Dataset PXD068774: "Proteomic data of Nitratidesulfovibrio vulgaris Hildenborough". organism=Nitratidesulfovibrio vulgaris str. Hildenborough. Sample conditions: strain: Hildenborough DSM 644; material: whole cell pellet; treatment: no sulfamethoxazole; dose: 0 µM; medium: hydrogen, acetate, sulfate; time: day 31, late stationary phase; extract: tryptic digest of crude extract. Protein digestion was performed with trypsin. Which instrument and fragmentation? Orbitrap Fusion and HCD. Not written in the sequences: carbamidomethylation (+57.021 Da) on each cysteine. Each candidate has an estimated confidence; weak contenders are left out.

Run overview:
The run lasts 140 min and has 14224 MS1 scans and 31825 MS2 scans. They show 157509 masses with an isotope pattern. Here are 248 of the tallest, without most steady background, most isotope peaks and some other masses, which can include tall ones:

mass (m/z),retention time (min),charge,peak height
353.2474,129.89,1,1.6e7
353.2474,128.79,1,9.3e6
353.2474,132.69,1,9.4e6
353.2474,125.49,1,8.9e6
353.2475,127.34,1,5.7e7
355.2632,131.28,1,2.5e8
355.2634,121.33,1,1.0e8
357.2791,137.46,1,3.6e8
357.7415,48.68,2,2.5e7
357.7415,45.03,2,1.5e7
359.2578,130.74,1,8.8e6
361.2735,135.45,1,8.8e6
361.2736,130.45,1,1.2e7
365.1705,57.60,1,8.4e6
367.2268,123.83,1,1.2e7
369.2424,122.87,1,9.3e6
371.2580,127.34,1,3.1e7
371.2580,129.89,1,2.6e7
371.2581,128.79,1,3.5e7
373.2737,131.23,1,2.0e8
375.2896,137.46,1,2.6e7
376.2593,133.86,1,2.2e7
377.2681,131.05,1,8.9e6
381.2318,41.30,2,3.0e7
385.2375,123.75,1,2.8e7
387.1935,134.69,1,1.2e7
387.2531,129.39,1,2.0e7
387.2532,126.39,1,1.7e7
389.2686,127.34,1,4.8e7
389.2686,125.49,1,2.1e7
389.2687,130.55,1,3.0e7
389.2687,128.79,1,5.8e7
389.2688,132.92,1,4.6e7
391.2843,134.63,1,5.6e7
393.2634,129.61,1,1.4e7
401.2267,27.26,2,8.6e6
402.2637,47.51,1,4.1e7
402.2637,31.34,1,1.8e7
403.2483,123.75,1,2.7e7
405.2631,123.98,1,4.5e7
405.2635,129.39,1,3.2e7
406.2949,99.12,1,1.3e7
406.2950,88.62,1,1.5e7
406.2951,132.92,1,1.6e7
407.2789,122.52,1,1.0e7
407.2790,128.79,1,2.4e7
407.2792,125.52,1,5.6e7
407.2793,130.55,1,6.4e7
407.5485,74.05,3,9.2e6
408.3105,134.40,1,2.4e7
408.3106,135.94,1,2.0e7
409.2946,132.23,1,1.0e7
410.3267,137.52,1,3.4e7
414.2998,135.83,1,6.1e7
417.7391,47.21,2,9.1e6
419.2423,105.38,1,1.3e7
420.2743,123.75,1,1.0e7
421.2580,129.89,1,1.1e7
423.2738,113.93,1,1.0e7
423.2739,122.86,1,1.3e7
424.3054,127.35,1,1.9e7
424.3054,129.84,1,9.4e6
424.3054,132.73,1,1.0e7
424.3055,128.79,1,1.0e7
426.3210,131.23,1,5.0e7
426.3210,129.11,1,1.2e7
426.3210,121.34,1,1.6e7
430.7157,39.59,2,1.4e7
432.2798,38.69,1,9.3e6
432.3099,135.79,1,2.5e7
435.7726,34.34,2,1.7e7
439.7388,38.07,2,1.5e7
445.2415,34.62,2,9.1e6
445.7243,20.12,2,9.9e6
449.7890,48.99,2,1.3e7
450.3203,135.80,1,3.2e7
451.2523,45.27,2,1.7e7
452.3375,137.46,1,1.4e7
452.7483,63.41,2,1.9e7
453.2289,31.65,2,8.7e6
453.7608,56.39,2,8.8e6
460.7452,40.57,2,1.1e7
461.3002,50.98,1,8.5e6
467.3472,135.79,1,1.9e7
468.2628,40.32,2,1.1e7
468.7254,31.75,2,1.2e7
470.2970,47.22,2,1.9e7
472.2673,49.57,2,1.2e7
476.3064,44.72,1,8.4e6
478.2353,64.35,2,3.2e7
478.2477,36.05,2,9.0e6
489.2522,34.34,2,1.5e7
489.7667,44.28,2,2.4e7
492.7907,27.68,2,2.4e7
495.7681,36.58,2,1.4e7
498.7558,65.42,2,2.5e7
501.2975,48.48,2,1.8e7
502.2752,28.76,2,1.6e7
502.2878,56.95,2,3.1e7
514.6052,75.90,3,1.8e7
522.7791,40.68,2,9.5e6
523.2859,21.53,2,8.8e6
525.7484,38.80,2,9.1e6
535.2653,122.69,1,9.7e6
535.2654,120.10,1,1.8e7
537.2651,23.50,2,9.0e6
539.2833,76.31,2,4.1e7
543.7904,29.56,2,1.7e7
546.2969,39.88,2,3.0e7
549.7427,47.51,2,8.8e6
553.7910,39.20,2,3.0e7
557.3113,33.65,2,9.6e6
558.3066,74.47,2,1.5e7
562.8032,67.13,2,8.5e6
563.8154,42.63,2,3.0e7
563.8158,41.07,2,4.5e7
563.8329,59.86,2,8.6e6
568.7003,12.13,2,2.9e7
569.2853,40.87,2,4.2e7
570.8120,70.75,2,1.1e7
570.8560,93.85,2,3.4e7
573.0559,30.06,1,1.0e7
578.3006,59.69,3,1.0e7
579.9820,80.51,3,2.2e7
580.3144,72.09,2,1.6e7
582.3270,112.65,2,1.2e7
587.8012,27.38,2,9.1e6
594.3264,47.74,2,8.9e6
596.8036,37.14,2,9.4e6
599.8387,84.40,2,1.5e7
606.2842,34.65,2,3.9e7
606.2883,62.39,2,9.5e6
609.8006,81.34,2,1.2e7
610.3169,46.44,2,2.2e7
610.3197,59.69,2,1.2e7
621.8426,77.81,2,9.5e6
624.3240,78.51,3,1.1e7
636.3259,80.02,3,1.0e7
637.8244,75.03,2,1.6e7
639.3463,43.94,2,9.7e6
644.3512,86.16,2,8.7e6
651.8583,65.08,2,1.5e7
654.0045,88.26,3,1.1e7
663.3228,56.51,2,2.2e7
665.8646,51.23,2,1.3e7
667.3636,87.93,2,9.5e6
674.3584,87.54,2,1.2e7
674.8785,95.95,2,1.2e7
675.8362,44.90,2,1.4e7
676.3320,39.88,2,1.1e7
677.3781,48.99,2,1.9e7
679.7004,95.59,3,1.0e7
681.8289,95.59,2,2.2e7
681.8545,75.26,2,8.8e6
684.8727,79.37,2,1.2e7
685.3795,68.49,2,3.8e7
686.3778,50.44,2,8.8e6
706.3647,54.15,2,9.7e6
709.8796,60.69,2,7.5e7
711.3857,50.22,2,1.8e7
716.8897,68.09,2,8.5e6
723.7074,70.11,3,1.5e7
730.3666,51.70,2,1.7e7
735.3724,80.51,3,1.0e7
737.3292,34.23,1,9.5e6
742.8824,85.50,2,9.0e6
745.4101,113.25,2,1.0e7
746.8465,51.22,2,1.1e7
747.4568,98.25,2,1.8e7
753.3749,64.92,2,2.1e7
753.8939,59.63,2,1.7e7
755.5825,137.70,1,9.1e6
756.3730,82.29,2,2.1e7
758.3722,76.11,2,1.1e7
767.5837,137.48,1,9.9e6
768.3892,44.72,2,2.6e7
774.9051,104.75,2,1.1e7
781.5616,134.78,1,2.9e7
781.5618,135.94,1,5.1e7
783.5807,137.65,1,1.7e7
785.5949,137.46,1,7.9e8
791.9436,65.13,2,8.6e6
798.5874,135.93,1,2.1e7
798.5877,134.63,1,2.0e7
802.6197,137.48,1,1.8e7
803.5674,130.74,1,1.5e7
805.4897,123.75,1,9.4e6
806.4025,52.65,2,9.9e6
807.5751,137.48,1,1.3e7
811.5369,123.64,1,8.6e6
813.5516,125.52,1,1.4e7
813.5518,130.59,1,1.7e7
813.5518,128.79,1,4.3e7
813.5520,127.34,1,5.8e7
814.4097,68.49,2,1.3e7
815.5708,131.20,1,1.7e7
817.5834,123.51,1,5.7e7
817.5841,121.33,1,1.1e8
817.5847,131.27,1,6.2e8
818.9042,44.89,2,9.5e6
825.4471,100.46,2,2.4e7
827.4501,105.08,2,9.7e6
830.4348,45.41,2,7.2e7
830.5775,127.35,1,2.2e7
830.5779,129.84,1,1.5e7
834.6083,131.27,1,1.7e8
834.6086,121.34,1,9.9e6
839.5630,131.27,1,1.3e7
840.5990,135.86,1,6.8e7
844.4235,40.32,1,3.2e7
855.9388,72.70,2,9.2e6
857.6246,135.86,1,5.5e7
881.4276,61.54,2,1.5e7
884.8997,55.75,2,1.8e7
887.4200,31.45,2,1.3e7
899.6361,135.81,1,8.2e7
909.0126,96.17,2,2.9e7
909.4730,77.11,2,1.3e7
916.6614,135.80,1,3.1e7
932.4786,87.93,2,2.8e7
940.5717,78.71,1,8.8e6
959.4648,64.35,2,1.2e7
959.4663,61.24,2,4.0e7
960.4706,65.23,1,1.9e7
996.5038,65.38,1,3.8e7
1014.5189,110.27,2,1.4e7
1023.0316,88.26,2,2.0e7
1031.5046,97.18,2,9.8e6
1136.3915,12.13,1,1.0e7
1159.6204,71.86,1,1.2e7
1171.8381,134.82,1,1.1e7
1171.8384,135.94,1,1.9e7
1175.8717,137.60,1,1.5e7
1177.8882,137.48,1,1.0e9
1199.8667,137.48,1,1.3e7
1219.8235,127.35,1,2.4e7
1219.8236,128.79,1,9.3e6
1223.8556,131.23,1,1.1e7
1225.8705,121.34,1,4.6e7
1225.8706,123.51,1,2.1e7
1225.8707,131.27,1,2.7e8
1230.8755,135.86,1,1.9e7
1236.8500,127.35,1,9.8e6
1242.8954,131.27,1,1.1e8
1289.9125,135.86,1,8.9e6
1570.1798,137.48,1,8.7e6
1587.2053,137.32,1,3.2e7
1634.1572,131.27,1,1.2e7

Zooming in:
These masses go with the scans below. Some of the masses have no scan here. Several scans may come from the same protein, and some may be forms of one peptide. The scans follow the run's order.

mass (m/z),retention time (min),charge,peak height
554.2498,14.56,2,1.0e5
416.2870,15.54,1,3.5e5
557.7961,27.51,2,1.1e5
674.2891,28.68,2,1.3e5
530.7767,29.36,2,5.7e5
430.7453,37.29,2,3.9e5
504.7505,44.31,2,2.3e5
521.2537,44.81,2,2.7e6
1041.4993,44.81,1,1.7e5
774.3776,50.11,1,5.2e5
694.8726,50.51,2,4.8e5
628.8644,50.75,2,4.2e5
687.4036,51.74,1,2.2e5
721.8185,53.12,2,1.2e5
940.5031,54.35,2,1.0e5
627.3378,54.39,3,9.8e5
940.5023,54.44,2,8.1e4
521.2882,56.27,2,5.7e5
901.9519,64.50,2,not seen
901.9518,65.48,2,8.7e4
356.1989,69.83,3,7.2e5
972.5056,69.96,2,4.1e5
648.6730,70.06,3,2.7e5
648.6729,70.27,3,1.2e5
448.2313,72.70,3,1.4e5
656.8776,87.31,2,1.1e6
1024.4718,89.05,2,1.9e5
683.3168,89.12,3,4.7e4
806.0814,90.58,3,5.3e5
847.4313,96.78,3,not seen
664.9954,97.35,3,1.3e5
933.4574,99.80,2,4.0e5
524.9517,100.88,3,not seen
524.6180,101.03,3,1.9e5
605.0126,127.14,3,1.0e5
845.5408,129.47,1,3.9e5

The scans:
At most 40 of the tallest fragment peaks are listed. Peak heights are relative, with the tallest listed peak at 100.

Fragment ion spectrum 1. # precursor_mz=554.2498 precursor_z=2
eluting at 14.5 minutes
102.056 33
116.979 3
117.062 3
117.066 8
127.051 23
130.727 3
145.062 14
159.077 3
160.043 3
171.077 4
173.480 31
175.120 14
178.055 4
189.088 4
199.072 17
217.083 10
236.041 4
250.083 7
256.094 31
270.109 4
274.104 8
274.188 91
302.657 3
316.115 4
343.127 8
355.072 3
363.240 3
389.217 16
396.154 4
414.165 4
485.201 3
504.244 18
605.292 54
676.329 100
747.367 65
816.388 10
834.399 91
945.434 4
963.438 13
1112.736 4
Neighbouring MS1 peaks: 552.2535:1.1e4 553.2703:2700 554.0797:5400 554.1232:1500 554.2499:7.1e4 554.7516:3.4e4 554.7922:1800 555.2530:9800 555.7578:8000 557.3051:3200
Assigned peaks:
102.056  immonium E
117.066  a(2)
127.051  b(2)-H2O
145.062  b(2)
159.077  internal SA
175.120  y(1)
189.088  internal SE-CO
199.072  internal SE-H2O
217.083  internal SE
256.094  b(3)-H2O
274.104  b(3)
274.188  y(2)
343.127  b(4)-H2O
389.217  y(3)
414.165  b(5)-H2O
485.201  b(6)-H2O
504.244  y(4)
605.292  y(5)
676.329  y(6)
747.367  y(7)
816.388  y(8)-H2O
834.399  y(8)
945.434  y(9)-H2O
963.438  y(9)
Proposed peptide: GSESAATDDVR (prob. 0.99)
Protein: Phage shock protein B (DVU_2987, Q726W9)

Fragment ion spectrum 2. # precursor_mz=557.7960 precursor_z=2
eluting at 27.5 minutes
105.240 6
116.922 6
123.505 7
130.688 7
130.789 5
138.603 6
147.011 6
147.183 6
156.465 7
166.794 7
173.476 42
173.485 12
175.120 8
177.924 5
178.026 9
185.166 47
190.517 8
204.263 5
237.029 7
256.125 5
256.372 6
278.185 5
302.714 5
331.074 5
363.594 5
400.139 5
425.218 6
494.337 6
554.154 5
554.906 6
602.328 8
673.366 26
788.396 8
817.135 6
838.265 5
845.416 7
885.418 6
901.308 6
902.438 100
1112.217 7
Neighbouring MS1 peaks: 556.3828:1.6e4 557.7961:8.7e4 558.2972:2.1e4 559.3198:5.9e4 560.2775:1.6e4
Assigned peaks:
175.120  y(1)
185.166  a(2)
602.328  y(5)
673.366  y(6)
788.396  y(7)
845.416  y(8)
885.418  y(9)-NH3
902.438  y(9)
Proposed peptide: VLGGN[+0.9840]AVQAER (prob. 0.99)
Protein: UPF0597 protein DVU_0440 (DVU_0440, Q72EX8) (or a close relative)

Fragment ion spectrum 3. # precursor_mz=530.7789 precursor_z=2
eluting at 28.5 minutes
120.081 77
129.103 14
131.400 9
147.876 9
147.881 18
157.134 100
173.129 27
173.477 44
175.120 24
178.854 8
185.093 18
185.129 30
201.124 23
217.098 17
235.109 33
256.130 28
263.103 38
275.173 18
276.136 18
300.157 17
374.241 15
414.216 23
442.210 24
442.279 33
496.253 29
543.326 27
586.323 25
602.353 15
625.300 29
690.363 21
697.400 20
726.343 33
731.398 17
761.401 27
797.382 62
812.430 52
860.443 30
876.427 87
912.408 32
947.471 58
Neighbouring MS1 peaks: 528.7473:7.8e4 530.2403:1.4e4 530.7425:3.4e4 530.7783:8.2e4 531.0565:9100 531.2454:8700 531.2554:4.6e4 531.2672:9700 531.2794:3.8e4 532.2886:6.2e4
Assigned peaks:
129.103  y(1)-H2O
173.129  a(2)
201.124  b(2)
275.173  y(2)
374.241  y(3)
602.353  y(5)
731.398  y(6)
860.443  y(7)
947.471  y(8)
Proposed peptide: LSEEDLVQK (prob. 0.95)
Protein: Hydrogenase expression/formation protein, putative (DVU_1919, Q72AS2)
Probably co-isolated: AIDAM[+15.9949]TPIGR, 2+, precursor 530.78. Ions: y(1) 175.120, b(2) 185.129, b(3) 300.157, y(4) 442.279, y(5) 543.326, y(6) 690.363, y(7) 761.401, y(8) 876.427

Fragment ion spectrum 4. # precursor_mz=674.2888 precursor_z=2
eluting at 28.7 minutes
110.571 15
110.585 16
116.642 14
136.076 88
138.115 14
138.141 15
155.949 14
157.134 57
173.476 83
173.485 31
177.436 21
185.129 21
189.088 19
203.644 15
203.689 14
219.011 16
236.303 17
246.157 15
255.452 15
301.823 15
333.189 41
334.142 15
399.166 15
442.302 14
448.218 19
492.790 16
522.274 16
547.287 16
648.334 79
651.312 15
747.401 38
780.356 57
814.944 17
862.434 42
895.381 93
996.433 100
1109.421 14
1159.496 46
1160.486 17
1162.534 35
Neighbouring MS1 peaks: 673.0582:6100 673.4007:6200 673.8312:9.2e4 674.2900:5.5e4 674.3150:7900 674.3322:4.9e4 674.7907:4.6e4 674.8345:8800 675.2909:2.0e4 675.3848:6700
Assigned peaks:
136.076  immonium Y
189.088  b(2)
246.157  y(2)
334.142  b(3)-H2O
522.274  y(4)
651.312  y(5)
780.356  y(6)
895.381  y(7)
996.433  y(8)
1159.496  y(9)
Proposed peptide: STYTDEEFEAR (prob. 0.99)
Protein: tRNA (guanosine(18)-2'-O)-methyltransferase (trmH, Q729J5)
Probably co-isolated: ALDGQDVTVDGTR, 2+, precursor 673.83. Ions: b(2) 185.129, y(3) 333.189, y(4) 448.218, y(5) 547.287, y(6) 648.334, y(7) 747.401, y(8) 862.434, y(11) 1162.534

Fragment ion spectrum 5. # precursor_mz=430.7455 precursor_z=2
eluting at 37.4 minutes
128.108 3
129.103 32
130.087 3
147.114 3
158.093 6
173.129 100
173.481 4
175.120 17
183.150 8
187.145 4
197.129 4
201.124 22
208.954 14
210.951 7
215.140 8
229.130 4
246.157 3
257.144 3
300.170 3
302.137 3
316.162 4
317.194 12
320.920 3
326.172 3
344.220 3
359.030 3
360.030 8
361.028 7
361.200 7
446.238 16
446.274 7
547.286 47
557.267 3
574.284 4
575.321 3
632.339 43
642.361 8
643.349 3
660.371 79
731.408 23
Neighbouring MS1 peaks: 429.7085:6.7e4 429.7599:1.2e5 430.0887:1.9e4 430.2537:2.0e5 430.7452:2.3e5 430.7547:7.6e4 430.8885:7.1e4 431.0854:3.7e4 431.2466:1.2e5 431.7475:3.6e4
Assigned peaks: no assignments
Proposed peptide: no confident match

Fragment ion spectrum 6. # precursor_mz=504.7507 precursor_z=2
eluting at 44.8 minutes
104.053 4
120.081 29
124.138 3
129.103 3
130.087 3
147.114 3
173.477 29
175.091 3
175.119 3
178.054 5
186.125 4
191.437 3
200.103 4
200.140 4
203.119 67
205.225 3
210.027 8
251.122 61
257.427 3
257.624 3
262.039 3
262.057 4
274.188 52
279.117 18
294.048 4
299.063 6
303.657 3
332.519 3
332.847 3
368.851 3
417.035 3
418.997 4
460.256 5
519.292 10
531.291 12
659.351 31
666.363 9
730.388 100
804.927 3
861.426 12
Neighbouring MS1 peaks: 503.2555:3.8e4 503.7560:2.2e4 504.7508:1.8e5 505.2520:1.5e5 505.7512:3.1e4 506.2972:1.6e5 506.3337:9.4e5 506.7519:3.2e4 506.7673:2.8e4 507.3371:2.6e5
Assigned peaks:
104.053  immonium M
120.081  immonium F
175.119  y(1)
200.103  internal AGA
251.122  a(2)
274.188  y(2)
279.117  b(2)
460.256  y(4)
531.291  y(5)
659.351  y(7)
730.388  y(8)
861.426  y(9)
Proposed peptide: FMAGAAADVR (prob. 0.99)
Protein: UPF0597 protein DVU_0440 (DVU_0440, Q72EX8) (or a close relative)

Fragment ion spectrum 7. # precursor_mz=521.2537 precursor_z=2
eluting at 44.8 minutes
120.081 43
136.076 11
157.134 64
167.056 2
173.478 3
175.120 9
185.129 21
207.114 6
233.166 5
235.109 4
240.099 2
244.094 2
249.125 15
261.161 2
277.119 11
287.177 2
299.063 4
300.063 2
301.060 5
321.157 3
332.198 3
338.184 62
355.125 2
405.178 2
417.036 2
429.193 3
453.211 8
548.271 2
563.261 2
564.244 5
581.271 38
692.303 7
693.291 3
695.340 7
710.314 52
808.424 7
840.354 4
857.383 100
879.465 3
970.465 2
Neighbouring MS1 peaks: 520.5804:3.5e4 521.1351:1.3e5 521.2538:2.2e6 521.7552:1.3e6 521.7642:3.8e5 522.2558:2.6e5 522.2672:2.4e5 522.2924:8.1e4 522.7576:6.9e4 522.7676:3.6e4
Assigned peaks:
120.081  immonium F
136.076  immonium Y
157.134  a(2)
175.120  y(1)
185.129  b(2)
233.166  internal LF-CO
244.094  internal QD
249.125  internal FE-CO
261.161  internal LF
277.119  internal FE
321.157  y(2)-NH3
332.198  b(3)
338.184  y(2)
405.178  internal FEQ
429.193  y(6) 2+
453.211  y(3)
563.261  y(4)-H2O
564.244  y(4)-NH3
581.271  y(4)
692.303  y(5)-H2O
693.291  y(5)-NH3
710.314  y(5)
840.354  y(6)-NH3
857.383  y(6)
970.465  y(7)
Proposed peptide: ALFEQDYR (prob. 0.99)
Protein: Ech hydrogenase, subunit EchD, putative (DVU_0431, Q72EY7)
Probably co-isolated: YAIFDNATK, 2+, precursor 521.76. Ions: b(2) 235.109, y(5) 548.271, y(6) 695.340, y(7) 808.424, y(8) 879.465

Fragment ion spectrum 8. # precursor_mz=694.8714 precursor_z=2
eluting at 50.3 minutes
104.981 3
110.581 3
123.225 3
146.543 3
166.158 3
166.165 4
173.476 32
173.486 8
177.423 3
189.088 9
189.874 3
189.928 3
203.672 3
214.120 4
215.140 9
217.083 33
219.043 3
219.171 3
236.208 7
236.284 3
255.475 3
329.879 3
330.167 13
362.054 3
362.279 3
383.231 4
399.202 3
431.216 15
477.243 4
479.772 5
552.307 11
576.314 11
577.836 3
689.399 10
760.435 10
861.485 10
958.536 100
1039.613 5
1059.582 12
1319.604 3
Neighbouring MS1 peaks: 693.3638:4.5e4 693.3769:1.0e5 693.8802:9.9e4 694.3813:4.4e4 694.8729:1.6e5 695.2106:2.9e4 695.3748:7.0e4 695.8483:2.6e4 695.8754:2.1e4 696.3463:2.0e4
Assigned peaks:
189.088  a(2)
215.140  internal LT
217.083  b(2)
330.167  b(3)
383.231  internal PTAI
431.216  b(4)
477.243  y(5)
479.772  y(10) 2+
576.314  y(6)
577.836  y(12)-H2O 2+
689.399  y(7)
760.435  y(8)
861.485  y(9)
958.536  y(10)
1059.582  y(11)
Proposed peptide: SELTPTAIVTGGSR (prob. 0.99)
Protein: 3-oxoacyl-[acyl-carrier-protein] reductase (Dvul_1851, A0A0H3A943)

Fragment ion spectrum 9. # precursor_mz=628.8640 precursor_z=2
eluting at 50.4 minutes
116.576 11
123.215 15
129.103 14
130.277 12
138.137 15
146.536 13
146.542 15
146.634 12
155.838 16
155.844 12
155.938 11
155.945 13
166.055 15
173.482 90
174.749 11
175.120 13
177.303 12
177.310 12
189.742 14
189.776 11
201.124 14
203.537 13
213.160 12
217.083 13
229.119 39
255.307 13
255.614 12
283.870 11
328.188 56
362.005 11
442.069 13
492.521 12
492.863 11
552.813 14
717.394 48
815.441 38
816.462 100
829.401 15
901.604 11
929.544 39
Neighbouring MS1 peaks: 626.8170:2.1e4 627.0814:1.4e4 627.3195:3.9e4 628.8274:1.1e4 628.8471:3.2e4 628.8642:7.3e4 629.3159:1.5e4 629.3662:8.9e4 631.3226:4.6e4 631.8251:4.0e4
Assigned peaks:
129.103  y(1)-H2O
201.124  a(2)
229.119  b(2)
328.188  b(3)
717.394  y(7)
816.462  y(8)
929.544  y(9)
Proposed peptide: LDVLVNNAGITK (prob. 0.90)
Protein: 3-oxoacyl-[acyl-carrier-protein] reductase (Dvul_1851, A0A0H3A943)

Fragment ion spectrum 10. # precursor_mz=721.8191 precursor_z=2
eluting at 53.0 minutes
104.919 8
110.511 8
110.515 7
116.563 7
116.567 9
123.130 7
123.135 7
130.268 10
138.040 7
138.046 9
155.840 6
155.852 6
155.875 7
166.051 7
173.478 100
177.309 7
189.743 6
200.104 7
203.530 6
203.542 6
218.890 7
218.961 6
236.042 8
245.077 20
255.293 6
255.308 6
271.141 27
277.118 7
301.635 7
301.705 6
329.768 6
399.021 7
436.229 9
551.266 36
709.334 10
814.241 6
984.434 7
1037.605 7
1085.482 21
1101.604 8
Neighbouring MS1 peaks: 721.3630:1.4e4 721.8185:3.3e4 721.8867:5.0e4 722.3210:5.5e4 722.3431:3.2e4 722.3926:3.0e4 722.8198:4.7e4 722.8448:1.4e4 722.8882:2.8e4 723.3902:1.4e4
Assigned peaks:
245.077  b(2)
551.266  y(4)
709.334  y(6)
984.434  y(9)
1085.482  y(10)
Proposed peptide: DEITGSMSAPFCK (prob. 0.90)
Protein: Ech hydrogenase, subunit EchD, putative (DVU_0431, Q72EY7)

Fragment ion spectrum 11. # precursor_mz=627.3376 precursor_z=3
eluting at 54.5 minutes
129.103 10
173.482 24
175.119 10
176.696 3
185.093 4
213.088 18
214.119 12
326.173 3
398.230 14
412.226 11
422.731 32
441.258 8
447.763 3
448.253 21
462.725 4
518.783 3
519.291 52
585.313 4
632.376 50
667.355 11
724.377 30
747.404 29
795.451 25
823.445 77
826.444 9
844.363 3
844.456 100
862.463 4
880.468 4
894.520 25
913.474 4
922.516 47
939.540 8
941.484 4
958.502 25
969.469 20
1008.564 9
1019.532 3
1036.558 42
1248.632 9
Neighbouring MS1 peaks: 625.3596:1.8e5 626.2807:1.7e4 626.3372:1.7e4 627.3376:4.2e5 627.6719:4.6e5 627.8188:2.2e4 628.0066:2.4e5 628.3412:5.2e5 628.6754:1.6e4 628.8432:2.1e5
Assigned peaks:
129.103  a(2)
175.119  y(1)
185.093  internal PD-CO
213.088  internal PD
214.119  internal VN
326.173  internal PDI
412.226  b(8) 2+
422.731  y(8) 2+
441.258  b(4)
448.253  y(4)
518.783  b(10) 2+
519.291  y(5)
632.376  y(6)
667.355  b(6)
724.377  b(7)
747.404  y(7)
795.451  a(8)
823.445  b(8)
826.444  y(8)-H2O
844.456  y(8)
862.463  y(16) 2+
894.520  a(9)
922.516  b(9)
958.502  y(9)
1008.564  a(10)
1019.532  b(10)-NH3
1036.558  b(10)
1248.632  b(12)
Proposed peptide: GVQRPEGVVNPDIATTAR (prob. 0.99)
Protein: UPF0597 protein DVU_0440 (DVU_0440, Q72EX8) (or a close relative)

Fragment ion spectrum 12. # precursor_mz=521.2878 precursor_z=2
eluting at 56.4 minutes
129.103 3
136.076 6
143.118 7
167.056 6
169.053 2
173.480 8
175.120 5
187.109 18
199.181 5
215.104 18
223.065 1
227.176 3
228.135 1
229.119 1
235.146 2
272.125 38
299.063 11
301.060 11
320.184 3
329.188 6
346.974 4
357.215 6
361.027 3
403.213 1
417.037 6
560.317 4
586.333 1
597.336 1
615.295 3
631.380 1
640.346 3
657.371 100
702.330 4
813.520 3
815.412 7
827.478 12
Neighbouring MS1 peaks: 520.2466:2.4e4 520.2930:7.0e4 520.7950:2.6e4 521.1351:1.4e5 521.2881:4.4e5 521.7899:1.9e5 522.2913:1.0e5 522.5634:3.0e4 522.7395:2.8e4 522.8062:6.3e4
Assigned peaks:
175.120  y(1)
187.109  a(2)
215.104  b(2)
228.135  internal GGL
272.125  b(3)
320.184  y(7)-H2O 2+
329.188  y(7) 2+
560.317  y(6)
640.346  y(7)-NH3
657.371  y(7)
827.478  y(9)
Proposed peptide: DVGIPGTGGLR (prob. 0.99)
Protein: UPF0597 protein DVU_0440 (DVU_0440, Q72EX8) (or a close relative)

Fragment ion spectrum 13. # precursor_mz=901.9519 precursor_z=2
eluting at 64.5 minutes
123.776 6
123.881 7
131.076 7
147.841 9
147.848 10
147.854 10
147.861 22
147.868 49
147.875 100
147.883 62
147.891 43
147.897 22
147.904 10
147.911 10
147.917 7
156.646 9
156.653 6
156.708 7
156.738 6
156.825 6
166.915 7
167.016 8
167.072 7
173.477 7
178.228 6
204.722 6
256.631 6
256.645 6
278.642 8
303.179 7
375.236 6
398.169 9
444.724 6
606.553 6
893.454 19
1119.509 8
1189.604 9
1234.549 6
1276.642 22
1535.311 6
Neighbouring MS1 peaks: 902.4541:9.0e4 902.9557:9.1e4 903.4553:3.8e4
Assigned peaks:
893.454  precursor-NH3 2+
1119.509  y(11)
1234.549  y(12)
Proposed peptide: VASIVVDGEVVGGEGMER (prob. 0.60)
Protein: UPF0597 protein DVU_0440 (DVU_0440, Q72EX8) (or a close relative), if the peptide is right

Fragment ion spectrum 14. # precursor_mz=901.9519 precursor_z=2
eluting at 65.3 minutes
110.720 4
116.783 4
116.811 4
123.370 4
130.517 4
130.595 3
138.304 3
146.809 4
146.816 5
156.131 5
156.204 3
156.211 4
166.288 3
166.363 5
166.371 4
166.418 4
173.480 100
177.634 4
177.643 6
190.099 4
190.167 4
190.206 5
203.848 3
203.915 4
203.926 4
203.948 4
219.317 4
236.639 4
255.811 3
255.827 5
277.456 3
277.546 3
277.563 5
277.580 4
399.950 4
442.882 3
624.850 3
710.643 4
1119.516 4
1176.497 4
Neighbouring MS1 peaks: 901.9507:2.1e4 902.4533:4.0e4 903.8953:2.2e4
Assigned peaks:
1119.516  y(11)
Proposed peptide: VASIVVDGEVVGGEGMER (prob. 0.60)
Protein: UPF0597 protein DVU_0440 (DVU_0440, Q72EX8) (or a close relative), if the peptide is right

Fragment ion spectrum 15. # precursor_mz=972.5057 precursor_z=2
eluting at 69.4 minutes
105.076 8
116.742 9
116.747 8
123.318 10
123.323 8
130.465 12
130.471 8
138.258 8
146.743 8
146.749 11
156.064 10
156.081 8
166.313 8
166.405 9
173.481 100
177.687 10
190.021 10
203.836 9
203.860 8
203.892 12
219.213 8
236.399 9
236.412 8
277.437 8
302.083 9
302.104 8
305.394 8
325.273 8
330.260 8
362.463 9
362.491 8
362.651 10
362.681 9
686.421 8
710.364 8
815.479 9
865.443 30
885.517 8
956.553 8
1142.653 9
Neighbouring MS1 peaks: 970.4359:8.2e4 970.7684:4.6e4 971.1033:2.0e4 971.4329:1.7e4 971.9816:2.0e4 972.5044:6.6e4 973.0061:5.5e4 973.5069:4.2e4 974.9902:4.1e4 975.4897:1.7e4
Assigned peaks:
686.421  y(8)
865.443  y(19) 2+
885.517  y(11)
956.553  y(12)
1142.653  y(14)
Proposed peptide: LTPICGCSVAAGAGAAAGIVK (prob. 0.90)
Protein: UPF0597 protein DVU_0440 (DVU_0440, Q72EX8) (or a close relative)

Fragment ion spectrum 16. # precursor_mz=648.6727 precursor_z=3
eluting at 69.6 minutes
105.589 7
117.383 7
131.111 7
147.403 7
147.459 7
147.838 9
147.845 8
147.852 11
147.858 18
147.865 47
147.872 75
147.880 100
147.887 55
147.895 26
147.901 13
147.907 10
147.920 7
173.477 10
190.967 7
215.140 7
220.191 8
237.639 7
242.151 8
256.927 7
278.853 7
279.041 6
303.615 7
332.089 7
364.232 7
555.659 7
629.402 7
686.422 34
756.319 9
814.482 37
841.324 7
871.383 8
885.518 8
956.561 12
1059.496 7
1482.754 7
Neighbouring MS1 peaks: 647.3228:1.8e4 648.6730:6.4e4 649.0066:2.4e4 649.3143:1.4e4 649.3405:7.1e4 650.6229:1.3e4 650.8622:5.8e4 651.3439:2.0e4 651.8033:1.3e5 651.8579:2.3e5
Same neutral mass as scan 15, at another charge and at about the same time. Recurring here: scan 15's y(8), y(11) and y(12).
Assigned peaks:
215.140  b(2)
629.402  y(7)
686.422  y(8)
814.482  y(10)
871.383  b(8)-H2O
885.518  y(11)
956.561  y(12)
1059.496  b(10)
Proposed peptide: LTPICGCSVAAGAGAAAGIVK (prob. 0.90)
Protein: UPF0597 protein DVU_0440 (DVU_0440, Q72EX8) (or a close relative)

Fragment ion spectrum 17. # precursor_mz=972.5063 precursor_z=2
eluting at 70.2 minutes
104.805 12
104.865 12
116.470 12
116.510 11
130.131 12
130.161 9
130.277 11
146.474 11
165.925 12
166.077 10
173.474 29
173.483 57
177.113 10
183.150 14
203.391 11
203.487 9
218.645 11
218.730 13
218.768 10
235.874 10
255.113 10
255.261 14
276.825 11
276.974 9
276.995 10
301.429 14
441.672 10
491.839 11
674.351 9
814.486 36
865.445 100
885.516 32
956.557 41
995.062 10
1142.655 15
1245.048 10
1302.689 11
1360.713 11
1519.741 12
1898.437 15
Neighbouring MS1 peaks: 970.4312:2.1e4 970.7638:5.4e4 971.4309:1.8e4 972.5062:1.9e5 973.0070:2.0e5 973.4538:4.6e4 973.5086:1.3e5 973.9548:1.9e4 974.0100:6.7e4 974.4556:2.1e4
The same precursor as scan 15. Recurring here: scan 15's y(11), y(12), y(14) and y(19) 2+.
Assigned peaks:
814.486  y(10)
865.445  y(19) 2+
885.516  y(11)
956.557  y(12)
1142.655  y(14)
1302.689  y(15)
1519.741  y(17)
Proposed peptide: LTPICGCSVAAGAGAAAGIVK (prob. 0.90)
Protein: UPF0597 protein DVU_0440 (DVU_0440, Q72EX8) (or a close relative)

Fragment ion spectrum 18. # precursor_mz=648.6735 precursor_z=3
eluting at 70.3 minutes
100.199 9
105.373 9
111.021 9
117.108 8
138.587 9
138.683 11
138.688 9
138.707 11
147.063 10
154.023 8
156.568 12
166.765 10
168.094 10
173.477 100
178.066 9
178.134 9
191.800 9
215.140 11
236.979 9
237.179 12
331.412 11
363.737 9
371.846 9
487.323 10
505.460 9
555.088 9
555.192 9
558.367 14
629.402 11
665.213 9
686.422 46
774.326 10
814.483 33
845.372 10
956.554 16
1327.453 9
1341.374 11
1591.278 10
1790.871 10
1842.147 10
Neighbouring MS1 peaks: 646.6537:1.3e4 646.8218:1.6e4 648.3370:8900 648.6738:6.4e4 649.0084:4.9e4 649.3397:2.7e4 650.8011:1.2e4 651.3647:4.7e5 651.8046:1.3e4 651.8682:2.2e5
Same precursor as scan 16. Recurring here: that scan's b(2), y(7), y(8), y(10) and y(12).
Assigned peaks:
215.140  b(2)
487.323  y(5)
558.367  y(6)
629.402  y(7)
686.422  y(8)
814.483  y(10)
956.554  y(12)
Proposed peptide: LTPICGCSVAAGAGAAAGIVK (prob. 0.90)
Protein: UPF0597 protein DVU_0440 (DVU_0440, Q72EX8) (or a close relative)

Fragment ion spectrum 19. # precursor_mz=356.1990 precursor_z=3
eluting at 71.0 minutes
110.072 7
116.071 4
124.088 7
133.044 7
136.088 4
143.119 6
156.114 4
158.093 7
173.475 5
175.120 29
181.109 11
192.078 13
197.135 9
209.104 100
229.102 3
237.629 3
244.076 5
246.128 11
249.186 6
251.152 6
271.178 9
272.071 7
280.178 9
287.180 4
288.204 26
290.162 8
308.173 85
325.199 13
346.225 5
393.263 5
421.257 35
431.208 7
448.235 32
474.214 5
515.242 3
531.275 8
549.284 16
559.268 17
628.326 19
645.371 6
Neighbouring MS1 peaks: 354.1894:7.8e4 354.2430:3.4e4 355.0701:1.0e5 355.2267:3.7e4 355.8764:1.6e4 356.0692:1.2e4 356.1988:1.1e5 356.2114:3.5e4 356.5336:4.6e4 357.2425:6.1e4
Assigned peaks: no assignments
Proposed peptide: unknown

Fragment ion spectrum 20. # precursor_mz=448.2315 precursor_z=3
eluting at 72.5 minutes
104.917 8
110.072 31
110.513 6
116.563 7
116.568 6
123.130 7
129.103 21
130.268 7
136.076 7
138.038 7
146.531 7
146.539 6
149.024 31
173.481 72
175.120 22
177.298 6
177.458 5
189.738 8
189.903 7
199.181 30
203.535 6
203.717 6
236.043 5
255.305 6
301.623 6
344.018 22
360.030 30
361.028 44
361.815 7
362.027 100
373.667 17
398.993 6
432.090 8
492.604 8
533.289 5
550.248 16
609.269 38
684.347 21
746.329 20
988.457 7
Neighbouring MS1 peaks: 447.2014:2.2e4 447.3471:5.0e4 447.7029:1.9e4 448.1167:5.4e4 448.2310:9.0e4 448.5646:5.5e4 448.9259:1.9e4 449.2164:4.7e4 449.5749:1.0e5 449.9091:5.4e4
Assigned peaks:
110.072  immonium H
175.120  y(1)
199.181  a(2)
373.667  y(6) 2+
550.248  y(9)-NH3 2+
609.269  y(5)
746.329  y(6)
988.457  y(8)
Proposed peptide: LLQELHSTMDR (prob. 0.85)
Protein: Phage shock protein B (DVU_2987, Q726W9)

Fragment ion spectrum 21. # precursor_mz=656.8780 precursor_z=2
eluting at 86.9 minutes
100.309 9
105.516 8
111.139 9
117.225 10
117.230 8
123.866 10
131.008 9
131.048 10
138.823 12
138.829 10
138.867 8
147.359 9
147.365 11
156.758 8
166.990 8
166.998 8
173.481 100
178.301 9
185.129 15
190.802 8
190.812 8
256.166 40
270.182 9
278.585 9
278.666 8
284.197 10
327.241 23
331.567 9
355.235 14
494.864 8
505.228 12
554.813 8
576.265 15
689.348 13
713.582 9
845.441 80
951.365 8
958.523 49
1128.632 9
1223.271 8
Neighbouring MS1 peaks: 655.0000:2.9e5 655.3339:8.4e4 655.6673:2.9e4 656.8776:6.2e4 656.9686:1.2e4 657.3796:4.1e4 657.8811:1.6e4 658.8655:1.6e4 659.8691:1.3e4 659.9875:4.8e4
Assigned peaks:
185.129  b(2)
256.166  b(3)
270.182  internal VLG
284.197  internal AVL
327.241  a(4)
355.235  b(4)
505.228  y(5)
576.265  y(6)
689.348  y(7)
845.441  y(9)
958.523  y(10)
1128.632  y(12)
Proposed peptide: LAAVLGVLAGDADK (prob. 0.99)
Protein: UPF0597 protein DVU_0440 (DVU_0440, Q72EX8) (or a close relative)

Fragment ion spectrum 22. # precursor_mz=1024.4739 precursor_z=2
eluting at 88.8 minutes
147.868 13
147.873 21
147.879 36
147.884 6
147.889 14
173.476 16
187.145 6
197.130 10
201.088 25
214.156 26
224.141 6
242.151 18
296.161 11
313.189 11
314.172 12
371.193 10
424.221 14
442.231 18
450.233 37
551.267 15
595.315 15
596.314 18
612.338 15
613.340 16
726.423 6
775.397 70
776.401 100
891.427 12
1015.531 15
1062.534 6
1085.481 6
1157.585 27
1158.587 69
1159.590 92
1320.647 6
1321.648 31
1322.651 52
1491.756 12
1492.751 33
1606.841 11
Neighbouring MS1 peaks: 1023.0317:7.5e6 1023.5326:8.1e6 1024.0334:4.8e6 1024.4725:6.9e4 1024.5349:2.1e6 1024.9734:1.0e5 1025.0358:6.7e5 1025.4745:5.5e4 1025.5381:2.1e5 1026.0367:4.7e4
Assigned peaks:
187.145  a(2)
197.130  b(2)-H2O
551.267  y(4)
1085.481  y(10)
Proposed peptide: TLYLDDEITGSMSAPFCK (prob. 0.60)
Protein: Ech hydrogenase, subunit EchD, putative (DVU_0431, Q72EY7), if the peptide is right
Probably co-isolated: QIAELGIYPAVDPLDSTSR, 2+, precursor 1023.03. Ions: b(2) 242.151, b(3) 313.189, b(4) 442.231, y(4) 450.233, b(6) 612.338, y(7) 775.397, y(11) 1157.585, y(12) 1320.647

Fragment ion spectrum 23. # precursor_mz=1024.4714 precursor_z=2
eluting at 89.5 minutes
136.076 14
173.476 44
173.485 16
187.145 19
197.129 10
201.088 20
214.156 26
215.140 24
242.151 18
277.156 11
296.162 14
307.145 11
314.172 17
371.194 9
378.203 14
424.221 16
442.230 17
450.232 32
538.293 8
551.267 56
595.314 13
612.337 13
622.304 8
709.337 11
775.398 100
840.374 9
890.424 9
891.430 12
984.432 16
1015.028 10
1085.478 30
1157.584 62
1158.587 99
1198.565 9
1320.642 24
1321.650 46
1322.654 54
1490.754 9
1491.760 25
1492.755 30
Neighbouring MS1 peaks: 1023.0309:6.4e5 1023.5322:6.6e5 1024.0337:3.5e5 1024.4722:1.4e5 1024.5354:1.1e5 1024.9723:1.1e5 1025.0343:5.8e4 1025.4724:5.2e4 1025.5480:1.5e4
Relative to scan 10, this peptide measures about 605.30 Da heavier. Recurring here: that scan's y(4), y(6), y(9) and y(10).
Assigned peaks:
136.076  immonium Y
187.145  a(2)
197.129  b(2)-H2O
215.140  b(2)
307.145  y(2)
378.203  b(3)
551.267  y(4)
622.304  y(5)
709.337  y(6)
840.374  y(7)
984.432  y(9)
1085.478  y(10)
1198.565  y(11)
Proposed peptide: TLYLDDEITGSMSAPFCK (prob. 0.99)
Protein: Ech hydrogenase, subunit EchD, putative (DVU_0431, Q72EY7)
Probably co-isolated: QIAELGIYPAVDPLDSTSR, 2+, precursor 1023.03. Ions: b(2) 242.151, b(4) 442.230, y(4) 450.232, b(6) 612.337, y(7) 775.398, y(8) 890.424, y(11) 1157.584, y(12) 1320.642, y(14) 1490.754

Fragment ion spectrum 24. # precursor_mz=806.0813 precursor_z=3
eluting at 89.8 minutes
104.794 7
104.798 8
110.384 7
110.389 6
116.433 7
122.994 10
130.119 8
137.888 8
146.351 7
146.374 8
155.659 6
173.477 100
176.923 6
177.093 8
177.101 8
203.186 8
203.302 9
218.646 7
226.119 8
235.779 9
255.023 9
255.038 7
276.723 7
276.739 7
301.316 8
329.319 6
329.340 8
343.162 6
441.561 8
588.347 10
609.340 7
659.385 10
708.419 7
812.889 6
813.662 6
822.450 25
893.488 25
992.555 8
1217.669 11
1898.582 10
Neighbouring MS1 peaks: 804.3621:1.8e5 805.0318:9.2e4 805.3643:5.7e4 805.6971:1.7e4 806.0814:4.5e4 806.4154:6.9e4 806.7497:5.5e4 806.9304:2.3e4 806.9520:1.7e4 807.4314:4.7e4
Assigned peaks:
226.119  internal PGA
343.162  b(3)
588.347  y(6)
609.340  y(13) 2+
659.385  y(7)
822.450  y(8)
893.488  y(9)
992.555  y(10)
1217.669  y(13)
Proposed peptide: NEVKPALGCTEPGAVAYAASIAAR (prob. 0.90)
Protein: UPF0597 protein DVU_0440 (DVU_0440, Q72EX8) (or a close relative)

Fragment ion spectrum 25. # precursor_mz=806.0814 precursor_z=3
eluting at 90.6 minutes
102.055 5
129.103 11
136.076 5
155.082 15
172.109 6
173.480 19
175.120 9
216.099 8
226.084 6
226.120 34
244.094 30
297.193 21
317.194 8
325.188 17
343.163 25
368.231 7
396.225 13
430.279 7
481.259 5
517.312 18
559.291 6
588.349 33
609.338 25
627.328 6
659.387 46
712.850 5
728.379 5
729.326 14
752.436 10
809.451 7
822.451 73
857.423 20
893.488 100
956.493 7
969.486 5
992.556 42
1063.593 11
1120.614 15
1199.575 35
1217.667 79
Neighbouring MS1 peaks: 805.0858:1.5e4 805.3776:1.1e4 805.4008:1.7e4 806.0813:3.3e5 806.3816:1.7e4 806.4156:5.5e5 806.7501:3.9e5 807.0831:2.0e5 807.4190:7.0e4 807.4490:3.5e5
The same precursor as scan 24. Recurring here: scan 24's b(3), y(6), y(7), y(8), y(9), y(10), y(13) and y(13) 2+.
Assigned peaks:
102.055  immonium E
136.076  immonium Y
155.082  internal PG
175.120  y(1)
216.099  a(2)
226.084  b(2)-H2O
226.120  internal PGA
244.094  b(2)
297.193  internal KPA
317.194  y(3)
325.188  internal PGAV
343.163  b(3)
396.225  b(8)-H2O 2+
430.279  y(4)
517.312  y(5)
559.291  internal PGAVAY
588.349  y(6)
609.338  y(13) 2+
659.387  y(7)
712.850  b(14) 2+
752.436  b(7)
809.451  b(8)
822.451  y(8)
893.488  y(9)
969.486  b(9)
992.556  y(10)
1063.593  y(11)
1120.614  y(12)
1199.575  b(11)
1217.667  y(13)
Proposed peptide: NEVKPALGCTEPGAVAYAASIAAR (prob. 0.99)
Protein: UPF0597 protein DVU_0440 (DVU_0440, Q72EX8) (or a close relative)

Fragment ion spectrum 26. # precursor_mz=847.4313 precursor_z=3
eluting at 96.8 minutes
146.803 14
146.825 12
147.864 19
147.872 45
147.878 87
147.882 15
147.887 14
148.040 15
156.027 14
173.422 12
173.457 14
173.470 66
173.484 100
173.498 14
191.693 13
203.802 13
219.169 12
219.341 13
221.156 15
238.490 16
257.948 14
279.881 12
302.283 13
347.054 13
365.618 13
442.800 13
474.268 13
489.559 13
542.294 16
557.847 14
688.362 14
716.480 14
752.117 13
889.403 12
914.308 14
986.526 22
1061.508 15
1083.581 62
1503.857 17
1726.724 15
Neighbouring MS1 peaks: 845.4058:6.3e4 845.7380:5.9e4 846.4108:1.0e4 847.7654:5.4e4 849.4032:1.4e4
Assigned peaks:
474.268  y(4)
542.294  y(10) 2+
688.362  y(6)
986.526  y(9)
1061.508  b(9)
1083.581  y(10)
Proposed peptide: IWSPQSQAYPDLAPGQIVDLEGR (prob. 0.60)
Protein: Nucleic acid-binding protein, putative (DVU_2141, Q72A56), if the peptide is right

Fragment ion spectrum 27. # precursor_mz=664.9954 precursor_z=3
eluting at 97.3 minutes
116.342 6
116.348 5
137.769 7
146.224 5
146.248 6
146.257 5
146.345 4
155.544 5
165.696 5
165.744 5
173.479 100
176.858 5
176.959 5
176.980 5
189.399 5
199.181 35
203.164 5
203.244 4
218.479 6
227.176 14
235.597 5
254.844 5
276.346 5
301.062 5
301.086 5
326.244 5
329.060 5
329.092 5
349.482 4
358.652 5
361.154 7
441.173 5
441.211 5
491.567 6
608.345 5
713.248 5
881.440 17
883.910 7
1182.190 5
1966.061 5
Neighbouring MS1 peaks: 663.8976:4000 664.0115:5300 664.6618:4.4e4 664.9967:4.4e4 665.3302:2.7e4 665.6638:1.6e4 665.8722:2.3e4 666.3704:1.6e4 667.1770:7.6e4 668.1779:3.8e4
Assigned peaks: no assignments
Proposed peptide: unassigned

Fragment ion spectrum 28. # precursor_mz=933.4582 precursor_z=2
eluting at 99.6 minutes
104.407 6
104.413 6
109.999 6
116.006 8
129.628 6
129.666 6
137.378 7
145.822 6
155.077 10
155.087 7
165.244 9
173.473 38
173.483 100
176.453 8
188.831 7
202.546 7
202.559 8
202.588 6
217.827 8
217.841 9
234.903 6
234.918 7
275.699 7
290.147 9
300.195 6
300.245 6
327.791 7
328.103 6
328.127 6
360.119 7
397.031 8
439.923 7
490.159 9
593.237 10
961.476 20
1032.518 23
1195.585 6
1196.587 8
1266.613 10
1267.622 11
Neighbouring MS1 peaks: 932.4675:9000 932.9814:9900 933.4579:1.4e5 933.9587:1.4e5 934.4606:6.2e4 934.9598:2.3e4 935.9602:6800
Assigned peaks:
290.147  y(2)
593.237  y(5)
961.476  y(9)
1032.518  y(10)
1195.585  y(11)
1196.587  y(11) iso1
1266.613  y(12)
1267.622  y(12) iso1
Proposed peptide: VATAAGEAYAAALLGMDDR (prob. 0.90)
Protein: UPF0597 protein DVU_0440 (DVU_0440, Q72EX8) (or a close relative)

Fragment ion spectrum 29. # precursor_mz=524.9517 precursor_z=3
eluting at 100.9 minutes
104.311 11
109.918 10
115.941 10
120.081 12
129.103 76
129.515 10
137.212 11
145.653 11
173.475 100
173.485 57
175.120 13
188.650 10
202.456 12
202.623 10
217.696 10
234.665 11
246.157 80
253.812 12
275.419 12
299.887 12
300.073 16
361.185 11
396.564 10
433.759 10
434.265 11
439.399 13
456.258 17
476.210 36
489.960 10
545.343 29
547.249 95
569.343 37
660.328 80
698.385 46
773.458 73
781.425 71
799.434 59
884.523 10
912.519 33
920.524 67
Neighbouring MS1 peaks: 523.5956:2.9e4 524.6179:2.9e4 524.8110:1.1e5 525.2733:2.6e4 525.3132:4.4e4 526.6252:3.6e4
Assigned peaks:
120.081  b(2)-NH3 2+
175.120  y(1)
246.157  y(2)
361.185  y(3)
456.258  b(4)
476.210  y(4)
547.249  y(5)
569.343  b(5)
660.328  y(6)
698.385  b(6)
781.425  b(7)-H2O
799.434  b(7)
884.523  a(8)
912.519  b(8)
Proposed peptide: RVEALETLLADDAR with an M+1 precursor (prob. 0.99)
Protein: Phage shock protein B (DVU_2987, Q726W9)

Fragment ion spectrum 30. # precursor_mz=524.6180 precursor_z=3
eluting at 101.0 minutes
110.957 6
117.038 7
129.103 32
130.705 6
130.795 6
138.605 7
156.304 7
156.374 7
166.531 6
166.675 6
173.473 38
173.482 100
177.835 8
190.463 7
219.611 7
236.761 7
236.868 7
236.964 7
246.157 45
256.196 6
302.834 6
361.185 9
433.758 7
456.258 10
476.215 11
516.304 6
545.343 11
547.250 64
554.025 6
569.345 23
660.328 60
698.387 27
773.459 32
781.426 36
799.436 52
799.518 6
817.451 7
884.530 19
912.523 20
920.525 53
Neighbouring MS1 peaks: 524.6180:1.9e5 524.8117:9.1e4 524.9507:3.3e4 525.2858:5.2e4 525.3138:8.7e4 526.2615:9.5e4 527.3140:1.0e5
Assigned peaks:
246.157  y(2)
361.185  y(3)
456.258  b(4)
476.215  y(4)
547.250  y(5)
569.345  b(5)
660.328  y(6)
698.387  b(6)
781.426  b(7)-H2O
799.436  b(7)
884.530  a(8)
912.523  b(8)
Proposed peptide: RVEALETLLADDAR (prob. 0.99)
Protein: Phage shock protein B (DVU_2987, Q726W9)

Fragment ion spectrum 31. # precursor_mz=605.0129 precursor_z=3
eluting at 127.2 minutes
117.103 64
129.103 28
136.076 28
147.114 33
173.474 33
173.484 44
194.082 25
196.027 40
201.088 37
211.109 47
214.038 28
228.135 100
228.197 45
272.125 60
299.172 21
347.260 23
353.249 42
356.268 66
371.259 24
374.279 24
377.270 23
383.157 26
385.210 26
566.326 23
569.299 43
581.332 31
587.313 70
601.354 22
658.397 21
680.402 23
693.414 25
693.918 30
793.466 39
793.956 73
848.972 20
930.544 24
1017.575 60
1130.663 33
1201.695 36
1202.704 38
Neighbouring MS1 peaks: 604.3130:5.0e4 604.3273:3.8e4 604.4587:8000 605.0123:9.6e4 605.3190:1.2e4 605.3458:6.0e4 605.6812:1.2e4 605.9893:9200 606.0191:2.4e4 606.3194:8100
Assigned peaks:
129.103  y(1)-H2O
136.076  immonium Y
147.114  y(1)
211.109  b(2)-NH3
228.135  b(2)
272.125  internal AEA
299.172  b(3)
385.210  internal AEAL
581.332  y(5)
601.354  y(11) 2+
680.402  y(6)
693.414  y(13) 2+
693.918  y(13) 2+ iso1
848.972  y(16)-NH3 2+
930.544  y(8)
1017.575  y(9)
1130.663  y(10)
1201.695  y(11)
1202.704  y(11) iso1
Proposed peptide: VQAEALALSHLVTGYLK (prob. 0.99)
Protein: UPF0597 protein DVU_0440 (DVU_0440, Q72EX8) (or a close relative)

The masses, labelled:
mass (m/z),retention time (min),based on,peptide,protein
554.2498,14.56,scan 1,GSESAATDDVR,Phage shock protein B (Q726W9)
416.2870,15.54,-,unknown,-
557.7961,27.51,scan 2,VLGGN[+0.9840]AVQAER,DVU_0440 (or a close relative)
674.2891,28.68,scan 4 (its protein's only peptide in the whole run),STYTDEEFEAR,trmH (rests on one peptide)
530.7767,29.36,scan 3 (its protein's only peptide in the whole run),LSEEDLVQK,"Hydrogenase expression/formation protein, putative (Q72AS2) (rests on one peptide)"
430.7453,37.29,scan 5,unknown,-
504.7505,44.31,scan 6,FMAGAAADVR,DVU_0440 (or a close relative)
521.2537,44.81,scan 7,ALFEQDYR,"Ech hydrogenase, subunit EchD, putative (Q72EY7)"
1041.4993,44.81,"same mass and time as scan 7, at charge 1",ALFEQDYR,"Ech hydrogenase, subunit EchD, putative (Q72EY7)"
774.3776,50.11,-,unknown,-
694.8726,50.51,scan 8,SELTPTAIVTGGSR,3-oxoacyl-[acyl-carrier-protein] reductase (A0A0H3A943)
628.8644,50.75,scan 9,LDVLVNNAGITK,3-oxoacyl-[acyl-carrier-protein] reductase (A0A0H3A943)
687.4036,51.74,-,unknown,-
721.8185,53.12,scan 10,DEITGSMSAPFCK,"Ech hydrogenase, subunit EchD, putative (Q72EY7)"
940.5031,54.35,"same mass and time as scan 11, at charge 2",GVQRPEGVVNPDIATTAR,DVU_0440 (or a close relative)
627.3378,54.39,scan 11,GVQRPEGVVNPDIATTAR,DVU_0440 (or a close relative)
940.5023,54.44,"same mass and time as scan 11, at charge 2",GVQRPEGVVNPDIATTAR,DVU_0440 (or a close relative)
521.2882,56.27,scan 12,DVGIPGTGGLR,DVU_0440 (or a close relative)
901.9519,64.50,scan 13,VASIVVDGEVVGGEGMER (uncertain),"DVU_0440 (or a close relative), if the peptide is right"
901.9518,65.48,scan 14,VASIVVDGEVVGGEGMER (uncertain),"DVU_0440 (or a close relative), if the peptide is right"
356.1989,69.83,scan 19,unknown,-
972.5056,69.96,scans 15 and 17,LTPICGCSVAAGAGAAAGIVK,DVU_0440 (or a close relative)
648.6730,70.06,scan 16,LTPICGCSVAAGAGAAAGIVK,DVU_0440 (or a close relative)
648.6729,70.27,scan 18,LTPICGCSVAAGAGAAAGIVK,DVU_0440 (or a close relative)
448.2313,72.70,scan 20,LLQELHSTMDR,Phage shock protein B (Q726W9)
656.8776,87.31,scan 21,LAAVLGVLAGDADK,DVU_0440 (or a close relative)
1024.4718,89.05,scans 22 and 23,TLYLDDEITGSMSAPFCK,"Ech hydrogenase, subunit EchD, putative (Q72EY7)"
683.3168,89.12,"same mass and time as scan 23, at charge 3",TLYLDDEITGSMSAPFCK,"Ech hydrogenase, subunit EchD, putative (Q72EY7)"
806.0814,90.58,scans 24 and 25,NEVKPALGCTEPGAVAYAASIAAR,DVU_0440 (or a close relative)
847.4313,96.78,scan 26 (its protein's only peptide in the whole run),IWSPQSQAYPDLAPGQIVDLEGR (uncertain),"Nucleic acid-binding protein, putative (Q72A56), if the peptide is right (rests on one peptide)"
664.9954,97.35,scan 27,unknown,-
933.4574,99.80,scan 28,VATAAGEAYAAALLGMDDR,DVU_0440 (or a close relative)
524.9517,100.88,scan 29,RVEALETLLADDAR with an M+1 precursor,Phage shock protein B (Q726W9)
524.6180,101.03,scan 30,RVEALETLLADDAR,Phage shock protein B (Q726W9)
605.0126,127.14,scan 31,VQAEALALSHLVTGYLK,DVU_0440 (or a close relative)
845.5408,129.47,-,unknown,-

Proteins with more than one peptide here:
- Scans 1, 20, 29 and 30: 3 peptides of Phage shock protein B (DVU_2987, Q726W9). These scans cover residues 49-70 and 74-87 of its 99 residues.
- Scans 2, 6, 11, 12, 15, 16, 17, 18, 21, 24, 25, 28 and 31: 9 peptides of UPF0597 protein DVU_0440 (DVU_0440, Q72EX8). These scans cover residues 9-32, 55-65, 69-82, 256-265, 303-319, 325-356 and 381-417 of its 443 residues. Each could also come from a close relative. Scans 13 and 14 may belong here too.
- Scans 7, 10 and 23: 3 peptides of Ech hydrogenase, subunit EchD, putative (DVU_0431, Q72EY7). These scans cover residues 24-31 and 105-122 of its 130 residues. Scan 22 may belong here too.
- Scans 8 and 9: 2 peptides of 3-oxoacyl-[acyl-carrier-protein] reductase (Dvul_1851, A0A0H3A943). These scans cover residues 14-27 and 96-107 of its 259 residues.